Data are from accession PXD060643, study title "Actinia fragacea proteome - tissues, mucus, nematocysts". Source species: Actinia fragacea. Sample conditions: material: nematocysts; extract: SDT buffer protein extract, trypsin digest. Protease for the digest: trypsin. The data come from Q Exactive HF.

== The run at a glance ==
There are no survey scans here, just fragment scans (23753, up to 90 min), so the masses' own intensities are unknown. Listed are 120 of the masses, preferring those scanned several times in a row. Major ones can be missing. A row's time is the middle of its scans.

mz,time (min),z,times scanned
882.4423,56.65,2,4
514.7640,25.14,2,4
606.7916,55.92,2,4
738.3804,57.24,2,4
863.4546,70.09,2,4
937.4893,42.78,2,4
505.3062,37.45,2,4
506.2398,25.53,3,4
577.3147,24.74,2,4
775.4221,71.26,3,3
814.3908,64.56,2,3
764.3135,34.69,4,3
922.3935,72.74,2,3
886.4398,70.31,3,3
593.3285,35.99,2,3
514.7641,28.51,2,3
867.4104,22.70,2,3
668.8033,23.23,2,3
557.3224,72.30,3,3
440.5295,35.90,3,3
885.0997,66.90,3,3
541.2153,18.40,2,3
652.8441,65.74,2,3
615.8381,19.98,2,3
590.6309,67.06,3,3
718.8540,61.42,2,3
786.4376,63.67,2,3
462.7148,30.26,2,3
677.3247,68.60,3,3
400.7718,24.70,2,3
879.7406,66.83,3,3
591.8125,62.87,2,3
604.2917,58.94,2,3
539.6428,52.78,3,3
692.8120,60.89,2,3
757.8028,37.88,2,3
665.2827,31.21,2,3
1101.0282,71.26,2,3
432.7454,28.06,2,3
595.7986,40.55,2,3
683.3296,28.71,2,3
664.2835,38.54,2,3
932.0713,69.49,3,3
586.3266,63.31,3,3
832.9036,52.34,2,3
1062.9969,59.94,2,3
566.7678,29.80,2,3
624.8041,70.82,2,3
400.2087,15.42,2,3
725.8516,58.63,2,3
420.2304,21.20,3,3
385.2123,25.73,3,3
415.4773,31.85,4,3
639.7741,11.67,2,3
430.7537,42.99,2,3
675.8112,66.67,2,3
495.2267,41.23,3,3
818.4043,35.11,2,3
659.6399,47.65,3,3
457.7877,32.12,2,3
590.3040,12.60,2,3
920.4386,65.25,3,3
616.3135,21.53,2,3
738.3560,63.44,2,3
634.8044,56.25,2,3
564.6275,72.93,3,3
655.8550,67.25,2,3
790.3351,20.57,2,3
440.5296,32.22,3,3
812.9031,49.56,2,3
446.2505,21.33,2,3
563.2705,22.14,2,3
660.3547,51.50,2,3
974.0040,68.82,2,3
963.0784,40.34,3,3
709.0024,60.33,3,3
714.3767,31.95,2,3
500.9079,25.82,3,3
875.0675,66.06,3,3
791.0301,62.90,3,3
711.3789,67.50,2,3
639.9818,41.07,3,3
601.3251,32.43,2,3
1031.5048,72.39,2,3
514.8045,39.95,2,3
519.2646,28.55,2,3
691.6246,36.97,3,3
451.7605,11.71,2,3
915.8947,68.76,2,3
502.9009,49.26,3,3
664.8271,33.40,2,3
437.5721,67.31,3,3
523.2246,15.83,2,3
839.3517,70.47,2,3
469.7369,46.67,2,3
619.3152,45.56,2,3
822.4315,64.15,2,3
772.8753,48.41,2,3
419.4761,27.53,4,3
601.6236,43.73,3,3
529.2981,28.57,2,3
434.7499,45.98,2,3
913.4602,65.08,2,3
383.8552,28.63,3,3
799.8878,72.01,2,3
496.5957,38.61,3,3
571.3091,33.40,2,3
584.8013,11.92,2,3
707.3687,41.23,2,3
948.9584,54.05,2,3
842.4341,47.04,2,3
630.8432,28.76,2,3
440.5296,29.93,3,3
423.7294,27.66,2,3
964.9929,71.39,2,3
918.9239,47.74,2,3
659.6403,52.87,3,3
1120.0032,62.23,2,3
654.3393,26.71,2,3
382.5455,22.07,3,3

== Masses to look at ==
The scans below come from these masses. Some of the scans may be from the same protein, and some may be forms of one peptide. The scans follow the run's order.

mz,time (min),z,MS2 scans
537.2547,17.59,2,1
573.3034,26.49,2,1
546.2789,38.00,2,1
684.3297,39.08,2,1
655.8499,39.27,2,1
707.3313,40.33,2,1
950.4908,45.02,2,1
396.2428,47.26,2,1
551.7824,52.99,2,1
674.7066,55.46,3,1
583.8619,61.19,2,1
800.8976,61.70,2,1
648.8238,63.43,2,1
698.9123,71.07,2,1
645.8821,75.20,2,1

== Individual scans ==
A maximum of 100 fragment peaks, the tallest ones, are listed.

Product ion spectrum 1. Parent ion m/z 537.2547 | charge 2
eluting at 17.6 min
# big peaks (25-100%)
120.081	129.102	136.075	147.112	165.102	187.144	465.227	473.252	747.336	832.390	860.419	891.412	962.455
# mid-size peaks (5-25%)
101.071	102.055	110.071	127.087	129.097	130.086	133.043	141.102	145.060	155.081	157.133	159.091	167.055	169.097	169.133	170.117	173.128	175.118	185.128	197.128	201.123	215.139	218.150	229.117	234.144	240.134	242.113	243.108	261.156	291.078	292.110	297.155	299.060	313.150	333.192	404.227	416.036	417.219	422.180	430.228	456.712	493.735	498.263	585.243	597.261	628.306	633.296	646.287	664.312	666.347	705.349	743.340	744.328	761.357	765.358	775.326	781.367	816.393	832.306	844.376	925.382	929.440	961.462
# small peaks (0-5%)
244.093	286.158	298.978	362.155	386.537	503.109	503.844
Assignments:
- 101.07: imm Q
- 129.10: y1-H2O
- 130.09: y1-NH3
- 145.06: b2
- 147.11: y1
- 159.09: imm W
- 242.11: b3
- 297.16: int(PAQ)
- 313.15: b4
- 333.19: y2
- 404.23: y3
- 456.71: y8-NH3++
- 465.23: y8++
- 493.74: y9++
- 597.26: int(PAQNDA)
- 633.30: y5
- 743.34: y6-H2O
- 744.33: y6-NH3
- 761.36: y6
- 832.39: y7
- 929.44: y8
Call: SGPAQNDAWK
Conf.: almost certain, 99%

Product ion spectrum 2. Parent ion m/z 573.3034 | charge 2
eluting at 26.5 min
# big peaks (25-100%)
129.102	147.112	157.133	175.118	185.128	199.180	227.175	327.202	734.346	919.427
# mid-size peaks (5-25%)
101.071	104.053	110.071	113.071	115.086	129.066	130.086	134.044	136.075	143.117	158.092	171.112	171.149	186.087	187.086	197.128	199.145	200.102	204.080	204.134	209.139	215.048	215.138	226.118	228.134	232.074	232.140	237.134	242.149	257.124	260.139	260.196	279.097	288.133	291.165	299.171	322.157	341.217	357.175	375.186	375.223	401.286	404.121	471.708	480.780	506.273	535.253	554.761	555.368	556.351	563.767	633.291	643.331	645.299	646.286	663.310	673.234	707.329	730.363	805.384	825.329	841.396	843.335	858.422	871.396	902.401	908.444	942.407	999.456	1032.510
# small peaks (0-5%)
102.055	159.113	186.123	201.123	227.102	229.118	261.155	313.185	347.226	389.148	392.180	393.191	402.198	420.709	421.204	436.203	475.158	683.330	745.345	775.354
Assignments:
- 101.07: imm Q
- 129.10: y1-H2O
- 130.09: y1-NH3
- 147.11: y1
- 199.18: a2
- 227.18: b2
- 257.12: int(NAA)
- 260.20: y2
- 299.17: int(INA)
- 341.22: b3
- 375.22: y3
- 389.15: int(C(+57.02)DL)
- 404.12: int(QC(+57.02)D)
- 475.16: int(AQC(+57.02)D)
- 535.25: y4
- 645.30: y5-H2O
- 646.29: y5-NH3
- 663.31: y5
- 734.35: y6
- 805.38: y7
- 902.40: y8-NH3
- 919.43: y8
- 1032.51: y9
Call: IINAAQC(+57.02)DLK
Conf.: almost certain, 99%

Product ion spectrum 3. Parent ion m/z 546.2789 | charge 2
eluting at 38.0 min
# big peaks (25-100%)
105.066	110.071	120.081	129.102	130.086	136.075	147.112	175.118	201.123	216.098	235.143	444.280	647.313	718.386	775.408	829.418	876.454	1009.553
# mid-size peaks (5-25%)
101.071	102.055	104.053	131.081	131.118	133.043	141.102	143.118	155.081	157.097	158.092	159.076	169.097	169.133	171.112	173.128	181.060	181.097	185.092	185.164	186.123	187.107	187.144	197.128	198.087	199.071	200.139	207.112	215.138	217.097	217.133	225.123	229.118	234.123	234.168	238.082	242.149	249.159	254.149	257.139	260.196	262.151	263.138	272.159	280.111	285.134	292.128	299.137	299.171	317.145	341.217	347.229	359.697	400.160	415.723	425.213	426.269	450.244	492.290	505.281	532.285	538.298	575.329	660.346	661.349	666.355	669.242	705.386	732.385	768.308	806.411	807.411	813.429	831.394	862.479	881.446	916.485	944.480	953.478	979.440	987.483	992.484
Assignments:
- 101.07: imm Q
- 136.08: imm Y
- 158.09: y1-NH3
- 175.12: y1
- 235.14: a2
- 262.15: y2
- 263.14: b2
- 425.21: y3
- 538.30: y4
- 666.36: y5
- 829.42: y6
- 992.48: y7
Call: VYYQLYSR
Conf.: almost certain, 99%

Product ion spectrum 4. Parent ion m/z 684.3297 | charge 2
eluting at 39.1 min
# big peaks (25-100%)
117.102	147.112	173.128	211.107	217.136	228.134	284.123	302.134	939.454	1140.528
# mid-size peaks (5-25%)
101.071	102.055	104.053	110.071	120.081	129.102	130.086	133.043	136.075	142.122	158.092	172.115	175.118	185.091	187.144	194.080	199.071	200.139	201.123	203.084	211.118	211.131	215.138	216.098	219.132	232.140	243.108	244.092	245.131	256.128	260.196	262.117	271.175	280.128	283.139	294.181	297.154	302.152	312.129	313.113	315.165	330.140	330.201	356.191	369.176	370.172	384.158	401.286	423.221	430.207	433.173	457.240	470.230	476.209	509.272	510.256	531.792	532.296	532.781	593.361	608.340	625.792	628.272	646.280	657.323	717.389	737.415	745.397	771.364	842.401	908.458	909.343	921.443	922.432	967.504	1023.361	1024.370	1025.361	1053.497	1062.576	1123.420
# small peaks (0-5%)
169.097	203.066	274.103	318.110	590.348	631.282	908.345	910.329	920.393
Assignments:
- 101.07: imm Q
- 102.06: imm E
- 120.08: imm F
- 129.10: y1-H2O
- 130.09: y1-NH3
- 147.11: y1
- 200.14: a2
- 211.11: b2-NH3
- 228.13: b2
- 283.14: int(NPA)
- 294.18: y2
- 297.15: b3-H2O
- 312.13: int(QSN-H2O)
- 315.17: b3
- 330.14: int(QSN)
- 370.17: int(SNPA)
- 423.22: y3
- 430.21: int(PANF)
- 470.23: y8++
- 510.26: y4
- 625.79: y11-H2O++
- 646.28: int(PANFSE)
- 657.32: y5
- 771.36: y6
- 842.40: y7
- 921.44: y8-H2O
- 922.43: y8-NH3
- 939.45: y8
- 1053.50: y9
- 1140.53: y10
Call: VQSNPANFSEFK
Conf.: highly likely, 90%

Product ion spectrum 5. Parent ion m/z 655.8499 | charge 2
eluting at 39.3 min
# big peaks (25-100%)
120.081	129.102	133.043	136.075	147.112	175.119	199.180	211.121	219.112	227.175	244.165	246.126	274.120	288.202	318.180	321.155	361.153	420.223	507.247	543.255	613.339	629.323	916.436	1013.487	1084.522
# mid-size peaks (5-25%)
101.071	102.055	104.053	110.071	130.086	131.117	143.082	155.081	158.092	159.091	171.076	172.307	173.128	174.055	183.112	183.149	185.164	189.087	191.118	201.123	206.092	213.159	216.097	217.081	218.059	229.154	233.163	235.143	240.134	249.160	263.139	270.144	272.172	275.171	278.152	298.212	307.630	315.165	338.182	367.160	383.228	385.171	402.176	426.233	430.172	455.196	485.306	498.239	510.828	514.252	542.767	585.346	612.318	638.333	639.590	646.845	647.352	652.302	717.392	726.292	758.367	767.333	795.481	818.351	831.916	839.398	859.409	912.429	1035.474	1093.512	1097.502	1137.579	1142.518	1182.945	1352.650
Assignments:
- 102.06: imm E
- 158.09: y1-NH3
- 175.12: y1
- 199.18: a2
- 227.18: b2
- 288.20: y2
- 298.21: b3
- 385.17: int(PGTE)
- 498.24: y9-H2O++
- 507.25: y9++
- 542.77: y10++
- 629.32: y5
- 646.85: prec-H2O++
- 647.35: prec-H2O++ iso1
- 758.37: y6
- 859.41: y7
- 916.44: y8
- 1013.49: y9
- 1084.52: y10
Call: LIAPGTEPEDIR
Conf.: almost certain, 99%

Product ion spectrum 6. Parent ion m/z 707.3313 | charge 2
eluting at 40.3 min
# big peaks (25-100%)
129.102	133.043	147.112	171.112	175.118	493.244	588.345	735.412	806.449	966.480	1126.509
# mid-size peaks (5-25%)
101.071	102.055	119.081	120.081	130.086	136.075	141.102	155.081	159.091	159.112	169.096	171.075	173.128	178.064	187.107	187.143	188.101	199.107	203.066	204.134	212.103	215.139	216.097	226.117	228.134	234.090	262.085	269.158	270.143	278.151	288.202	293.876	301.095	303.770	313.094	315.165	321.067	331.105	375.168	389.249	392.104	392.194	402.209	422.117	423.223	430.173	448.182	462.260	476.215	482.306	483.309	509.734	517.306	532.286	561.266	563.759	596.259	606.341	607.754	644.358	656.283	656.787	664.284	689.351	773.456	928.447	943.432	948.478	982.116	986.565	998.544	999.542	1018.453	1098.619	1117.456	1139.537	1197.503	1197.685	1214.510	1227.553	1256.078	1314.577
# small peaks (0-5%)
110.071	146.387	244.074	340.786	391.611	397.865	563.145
Assignments:
- 101.07: imm Q
- 120.08: imm F
- 133.04: imm C(cam)
- 159.11: a2
- 169.10: b2-H2O
- 175.12: y1
- 187.11: b2
- 187.14: int(TL-CO)
- 215.14: int(TL)
- 234.09: int(TC(+57.02)-CO)
- 244.07: int(TC(+57.02)-H2O)
- 262.09: int(TC(+57.02))
- 270.14: b3-H2O
- 288.20: y2
- 321.07: int(C(+57.02)C(+57.02))
- 389.25: y3
- 392.10: int(C(+57.02)C(+57.02)A)
- 422.12: int(TC(+57.02)C(+57.02))
- 430.17: b4-H2O
- 448.18: b4
- 517.31: y4
- 563.76: y9++
- 588.35: y5
- 735.41: y6
- 806.45: y7
- 966.48: y8
- 1126.51: y9
- 1227.55: y10
- 1314.58: y11
Call: VSTC(+57.02)C(+57.02)AFAQTLR
Conf.: almost certain, 99%

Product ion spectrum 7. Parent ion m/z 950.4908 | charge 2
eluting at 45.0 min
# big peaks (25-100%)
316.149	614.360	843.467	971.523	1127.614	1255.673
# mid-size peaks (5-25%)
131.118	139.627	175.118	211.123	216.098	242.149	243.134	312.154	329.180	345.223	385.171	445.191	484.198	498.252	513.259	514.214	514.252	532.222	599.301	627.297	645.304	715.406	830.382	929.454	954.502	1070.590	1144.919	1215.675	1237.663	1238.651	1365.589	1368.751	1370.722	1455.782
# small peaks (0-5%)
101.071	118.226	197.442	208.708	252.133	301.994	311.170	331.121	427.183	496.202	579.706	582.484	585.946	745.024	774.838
Assignments:
- 101.07: imm Q
- 175.12: y1
- 242.15: int(IQ)
- 243.13: int(LE)
- 311.17: int(SIQ-H2O)
- 316.15: b3
- 329.18: int(SIQ)
- 345.22: y3
- 427.18: b4-H2O
- 445.19: b4
- 514.21: b5-H2O
- 532.22: b5
- 614.36: y6
- 627.30: b6-H2O
- 645.30: b6
- 715.41: y7
- 830.38: b8
- 843.47: y8
- 929.45: b9
- 954.50: y9-NH3
- 971.52: y9
- 1070.59: y10
- 1127.61: y11
- 1237.66: y12-H2O
- 1238.65: y12-NH3
- 1255.67: y12
- 1368.75: y13
- 1455.78: y14
Call: SDLESIQGVQQTPATAVR
Conf.: almost certain, 99%

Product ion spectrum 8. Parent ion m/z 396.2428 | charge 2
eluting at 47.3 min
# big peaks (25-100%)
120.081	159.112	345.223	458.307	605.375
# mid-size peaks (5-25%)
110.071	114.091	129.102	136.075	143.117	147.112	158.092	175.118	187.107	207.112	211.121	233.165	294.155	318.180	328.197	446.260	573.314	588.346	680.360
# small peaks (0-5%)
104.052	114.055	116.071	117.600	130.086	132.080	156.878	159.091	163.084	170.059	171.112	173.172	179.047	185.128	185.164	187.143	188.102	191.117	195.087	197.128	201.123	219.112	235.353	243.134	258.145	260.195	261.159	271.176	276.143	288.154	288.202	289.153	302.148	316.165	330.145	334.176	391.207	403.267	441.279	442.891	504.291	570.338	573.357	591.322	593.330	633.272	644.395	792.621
Assignments:
- 120.08: imm F
- 143.12: int(LG-CO)
- 158.09: y1-NH3
- 159.11: a2
- 171.11: int(LG)
- 175.12: y1
- 187.11: b2
- 233.17: int(FL-CO)
- 261.16: int(FL)
- 271.18: y2-NH3
- 288.20: y2
- 316.17: b3-H2O
- 318.18: int(FLG)
- 328.20: y3-NH3
- 334.18: b3
- 345.22: y3
- 441.28: y4-NH3
- 458.31: y4
- 588.35: y5-NH3
- 605.38: y5
Call: SVFLGLR
Conf.: almost certain, 98%

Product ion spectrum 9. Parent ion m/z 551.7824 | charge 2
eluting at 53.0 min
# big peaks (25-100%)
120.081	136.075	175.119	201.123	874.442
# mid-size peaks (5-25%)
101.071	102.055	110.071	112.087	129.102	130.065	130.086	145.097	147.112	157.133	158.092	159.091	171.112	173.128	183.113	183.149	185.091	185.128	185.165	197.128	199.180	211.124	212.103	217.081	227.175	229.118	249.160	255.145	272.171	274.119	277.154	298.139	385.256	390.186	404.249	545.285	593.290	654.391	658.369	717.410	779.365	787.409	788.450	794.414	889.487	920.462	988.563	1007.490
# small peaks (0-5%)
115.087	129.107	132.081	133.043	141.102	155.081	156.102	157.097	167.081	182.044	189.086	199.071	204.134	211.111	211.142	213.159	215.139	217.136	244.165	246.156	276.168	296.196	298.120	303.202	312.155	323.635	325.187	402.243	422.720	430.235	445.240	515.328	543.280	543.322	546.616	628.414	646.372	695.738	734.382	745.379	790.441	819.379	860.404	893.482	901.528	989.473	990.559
Assignments:
- 102.06: imm E
- 112.09: imm R-NH3
- 133.04: imm C(cam)
- 158.09: y1-NH3
- 175.12: y1
- 201.12: a2
- 229.12: b2
- 255.15: y2-NH3
- 272.17: y2
- 298.14: b3-H2O
- 385.26: y3
- 545.29: y4
- 658.37: y5
- 787.41: y6
- 874.44: y7
Call: DISELC(+57.02)LPR
Conf.: almost certain, 99%

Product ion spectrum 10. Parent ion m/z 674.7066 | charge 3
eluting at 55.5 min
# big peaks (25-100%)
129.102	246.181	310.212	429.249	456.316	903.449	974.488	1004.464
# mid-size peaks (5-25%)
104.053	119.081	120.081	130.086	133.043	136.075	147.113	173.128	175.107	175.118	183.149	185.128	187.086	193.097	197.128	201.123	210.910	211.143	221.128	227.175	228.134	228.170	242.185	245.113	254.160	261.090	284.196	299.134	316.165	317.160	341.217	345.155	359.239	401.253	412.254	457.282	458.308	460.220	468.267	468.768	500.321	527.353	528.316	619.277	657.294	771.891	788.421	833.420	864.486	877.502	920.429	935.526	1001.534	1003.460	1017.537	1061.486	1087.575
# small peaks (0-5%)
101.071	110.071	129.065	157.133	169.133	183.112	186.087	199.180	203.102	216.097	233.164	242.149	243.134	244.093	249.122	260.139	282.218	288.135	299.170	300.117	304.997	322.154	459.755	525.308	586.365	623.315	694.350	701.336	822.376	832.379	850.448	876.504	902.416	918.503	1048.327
Assignments:
- 101.07: imm Q
- 175.12: y1
- 242.19: b2
- 359.24: y3
- 458.31: y4
- 459.76: b9-NH3++
- 468.27: b9++
- 468.77: b9++ iso1
- 586.37: y5
- 788.42: y7
- 833.42: y16-H2O++
- 864.49: b8
- 903.45: y8
- 918.50: b9-NH3
- 935.53: b9
- 974.49: y9
- 1087.58: y10
Call: IKPNSPLNALADDSQVALR
Conf.: almost certain, 99%

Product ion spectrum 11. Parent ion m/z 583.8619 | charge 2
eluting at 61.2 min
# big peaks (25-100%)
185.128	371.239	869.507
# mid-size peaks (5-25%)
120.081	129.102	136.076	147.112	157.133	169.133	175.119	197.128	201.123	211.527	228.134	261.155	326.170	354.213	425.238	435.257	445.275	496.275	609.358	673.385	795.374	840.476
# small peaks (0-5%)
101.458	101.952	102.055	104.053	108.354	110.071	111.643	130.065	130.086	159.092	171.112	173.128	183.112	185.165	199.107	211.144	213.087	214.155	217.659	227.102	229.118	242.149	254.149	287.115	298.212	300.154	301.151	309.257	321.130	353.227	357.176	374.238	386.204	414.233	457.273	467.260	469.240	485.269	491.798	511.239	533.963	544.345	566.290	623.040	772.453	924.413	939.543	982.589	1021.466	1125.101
Assignments:
- 102.06: imm E
- 129.10: y1-H2O
- 130.09: y1-NH3
- 147.11: y1
- 157.13: a2
- 185.13: b2
- 261.16: y2
- 298.21: b3
- 300.15: int(EVA)
- 326.17: int(PVE)
- 374.24: y3
- 425.24: int(PVEV)
- 435.26: y8++
- 445.28: y4
- 491.80: y9++
- 496.28: int(PVEVA)
- 544.35: y5
- 609.36: int(PVEVAL)
- 673.39: y6
- 772.45: y7
- 869.51: y8
- 982.59: y9
Call: ALLPVEVALNK
Conf.: almost certain, 99%

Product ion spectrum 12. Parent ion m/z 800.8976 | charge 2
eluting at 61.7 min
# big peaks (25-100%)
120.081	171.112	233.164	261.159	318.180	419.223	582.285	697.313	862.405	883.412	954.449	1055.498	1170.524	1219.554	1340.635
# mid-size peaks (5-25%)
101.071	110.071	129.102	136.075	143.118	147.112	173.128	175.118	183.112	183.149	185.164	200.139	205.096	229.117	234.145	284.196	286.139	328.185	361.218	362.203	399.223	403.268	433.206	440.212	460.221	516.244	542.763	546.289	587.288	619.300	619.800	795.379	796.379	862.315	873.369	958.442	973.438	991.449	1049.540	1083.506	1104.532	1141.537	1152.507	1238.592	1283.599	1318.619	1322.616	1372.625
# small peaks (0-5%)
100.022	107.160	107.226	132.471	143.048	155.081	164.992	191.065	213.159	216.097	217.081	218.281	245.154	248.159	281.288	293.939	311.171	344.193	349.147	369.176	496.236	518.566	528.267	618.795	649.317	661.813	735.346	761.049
Assignments:
- 101.07: imm Q
- 120.08: imm F
- 129.10: y1-H2O
- 136.08: imm Y
- 143.12: int(GL-CO)
- 147.11: y1
- 171.11: int(GL)
- 205.10: int(FG)
- 216.10: int(QS)
- 217.08: int(DT)
- 229.12: int(LD)
- 233.16: a2
- 234.15: y2
- 261.16: b2
- 286.14: int(GLD)
- 318.18: b3
- 344.19: y3-H2O
- 349.15: int(YGQ)
- 362.20: y3
- 419.22: y4
- 433.21: y8-H2O++
- 546.29: b5
- 582.29: y5
- 661.81: y13-H2O++
- 697.31: y6
- 735.35: y14-H2O++
- 796.38: y7
- 883.41: y8
- 954.45: y9
- 1055.50: y10
- 1152.51: y11-H2O
- 1170.52: y11
- 1283.60: y12
- 1322.62: y13-H2O
- 1340.64: y13
Call: LFGLDTASVDYGQSK
Conf.: almost certain, 99%

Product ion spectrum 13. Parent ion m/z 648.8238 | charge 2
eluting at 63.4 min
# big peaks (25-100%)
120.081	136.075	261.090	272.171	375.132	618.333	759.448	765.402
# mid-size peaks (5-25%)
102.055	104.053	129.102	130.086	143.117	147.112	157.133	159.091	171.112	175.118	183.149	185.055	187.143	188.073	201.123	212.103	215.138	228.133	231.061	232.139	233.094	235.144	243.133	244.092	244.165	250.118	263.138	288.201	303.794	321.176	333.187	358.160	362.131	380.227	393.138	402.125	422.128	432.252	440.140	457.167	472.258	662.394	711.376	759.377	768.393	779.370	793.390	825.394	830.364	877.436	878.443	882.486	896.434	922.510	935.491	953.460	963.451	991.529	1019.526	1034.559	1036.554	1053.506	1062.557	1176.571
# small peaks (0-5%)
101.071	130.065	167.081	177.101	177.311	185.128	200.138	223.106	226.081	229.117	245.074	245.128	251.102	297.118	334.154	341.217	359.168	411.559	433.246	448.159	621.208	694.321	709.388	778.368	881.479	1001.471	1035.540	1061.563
Assignments:
- 102.06: imm E
- 104.05: imm M
- 120.08: imm F
- 136.08: imm Y
- 175.12: y1
- 233.09: a2
- 261.09: b2
- 288.20: y2
- 341.22: int(LNL)
- 375.13: b3
- 380.23: y6++
- 662.39: y5
- 759.45: y6
- 922.51: y7
- 1019.53: y8-NH3
- 1036.55: y8
Call: MENYPFLNLR
Conf.: almost certain, 99%

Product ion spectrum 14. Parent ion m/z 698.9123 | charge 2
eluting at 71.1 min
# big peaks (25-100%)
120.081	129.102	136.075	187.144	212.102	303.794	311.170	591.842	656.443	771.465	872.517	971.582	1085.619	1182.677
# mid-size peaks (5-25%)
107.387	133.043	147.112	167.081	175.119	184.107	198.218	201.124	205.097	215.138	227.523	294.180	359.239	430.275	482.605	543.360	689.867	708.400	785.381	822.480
Assignments:
- 175.12: y1
- 184.11: int(PN-CO)
- 187.14: a2
- 201.12: int(VT)
- 212.10: int(PN)
- 215.14: b2
- 294.18: b3-H2O
- 311.17: int(PNV)
- 359.24: y3
- 430.28: y4
- 543.36: y5
- 591.84: y11++
- 656.44: y6
- 771.47: y7
- 872.52: y8
- 971.58: y9
- 1085.62: y10
- 1182.68: y11
Call: LTPNVTDIIAIAR
Conf.: almost certain, 99%

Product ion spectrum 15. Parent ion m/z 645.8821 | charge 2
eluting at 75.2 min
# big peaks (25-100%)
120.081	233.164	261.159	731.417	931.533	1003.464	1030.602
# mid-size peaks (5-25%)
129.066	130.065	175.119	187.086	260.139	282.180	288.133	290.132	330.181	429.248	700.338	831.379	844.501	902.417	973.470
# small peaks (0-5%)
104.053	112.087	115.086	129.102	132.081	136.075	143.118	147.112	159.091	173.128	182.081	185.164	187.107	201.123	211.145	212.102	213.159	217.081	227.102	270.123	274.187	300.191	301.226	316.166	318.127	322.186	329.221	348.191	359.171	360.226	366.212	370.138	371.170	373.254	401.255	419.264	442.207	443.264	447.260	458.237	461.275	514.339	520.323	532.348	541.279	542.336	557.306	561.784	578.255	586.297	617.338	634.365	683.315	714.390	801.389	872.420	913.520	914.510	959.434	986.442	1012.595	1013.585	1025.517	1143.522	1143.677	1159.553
Assignments:
- 112.09: imm R-NH3
- 120.08: imm F
- 173.13: int(SL-CO)
- 175.12: y1
- 185.16: int(IV-CO)
- 187.11: int(VS)
- 201.12: int(SL)
- 211.15: int(LP)
- 212.10: int(PN)
- 213.16: int(IV)
- 233.16: a2
- 261.16: b2
- 274.19: y2
- 282.18: int(IVS-H2O)
- 300.19: int(IVS)
- 359.17: int(PNF)
- 360.23: b3
- 366.21: y6++
- 373.25: y3
- 419.26: a4
- 429.25: b4-H2O
- 447.26: b4
- 458.24: int(PNFV)
- 520.32: y4
- 542.34: b5-H2O
- 557.31: int(PNFVV)
- 617.34: y5-NH3
- 634.37: y5
- 714.39: y6-NH3
- 731.42: y6
- 844.50: y7
- 913.52: y8-H2O
- 914.51: y8-NH3
- 931.53: y8
- 1012.60: y9-H2O
- 1030.60: y9
- 1143.68: y10
Call: FIVSLPNFVVR
Conf.: almost certain, 99%

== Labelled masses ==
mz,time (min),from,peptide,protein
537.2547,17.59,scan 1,SGPAQNDAWK,L-fucose kinase-like (A0A6P8J0C0)
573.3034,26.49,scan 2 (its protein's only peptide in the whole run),IINAAQC(+57.02)DLK,Solute carrier family 15 member 1-like (A0A6P8H2H6) (rests on one peptide)
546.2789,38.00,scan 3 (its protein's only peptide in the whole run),VYYQLYSR,Mucin-like protein (A0A6P8HV41) (rests on one peptide)
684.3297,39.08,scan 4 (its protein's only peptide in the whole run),VQSNPANFSEFK,Dolichyl-diphosphooligosaccharide--protein glycosyltransferase subunit DAD1 (A0A6P8IYC7) (rests on one peptide)
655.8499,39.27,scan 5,LIAPGTEPEDIR,L-fucose kinase-like (A0A6P8J0C0)
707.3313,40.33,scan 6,VSTC(+57.02)C(+57.02)AFAQTLR,DNA-binding protein RFX2-like isoform X1 (A0A6P8HPP2)
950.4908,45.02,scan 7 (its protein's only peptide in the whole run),SDLESIQGVQQTPATAVR,Arfaptin-2-like isoform X1 (A0A6P8H8K2) (rests on one peptide)
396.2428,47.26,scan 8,SVFLGLR,DNA-binding protein RFX2-like isoform X1 (A0A6P8HPP2)
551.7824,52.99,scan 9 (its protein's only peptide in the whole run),DISELC(+57.02)LPR,E2 NEDD8-conjugating enzyme (A0A6P8IZI9) (rests on one peptide)
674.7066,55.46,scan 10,IKPNSPLNALADDSQVALR,DNA-binding protein RFX2-like isoform X1 (A0A6P8HPP2)
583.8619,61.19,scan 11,ALLPVEVALNK,Transient receptor potential cation channel subfamily A member 1-like (A0A6P8HTR2)
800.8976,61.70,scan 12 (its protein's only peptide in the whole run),LFGLDTASVDYGQSK,Uncharacterized protein LOC116301395 (A0A6P8IID8) (rests on one peptide)
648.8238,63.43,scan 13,MENYPFLNLR,Transient receptor potential cation channel subfamily A member 1-like (A0A6P8HTR2)
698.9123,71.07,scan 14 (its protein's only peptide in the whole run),LTPNVTDIIAIAR,Dihydropyrimidine dehydrogenase [NADP(+)] (A0A6P8HKB1) (rests on one peptide)
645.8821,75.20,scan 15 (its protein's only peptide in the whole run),FIVSLPNFVVR,Proteasome subunit beta (A0A6P8HAD0) (rests on one peptide)

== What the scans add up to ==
- Scans 1 and 5: 2 peptides of L-fucose kinase-like (LOC116306898, A0A6P8J0C0, Actinia tenebrosa). These scans cover residues 274-283 and 663-674 of its 741 residues.
- Scans 6, 8 and 10: 3 peptides of DNA-binding protein RFX2-like isoform X1 (LOC116294821, A0A6P8HPP2, Actinia tenebrosa). These scans cover residues 263-269, 288-306 and 529-540 of its 756 residues.
- Scans 11 and 13: 2 peptides of Transient receptor potential cation channel subfamily A member 1-like (LOC116295203, A0A6P8HTR2, Actinia tenebrosa). These scans cover residues 186-196 and 615-624 of its 682 residues.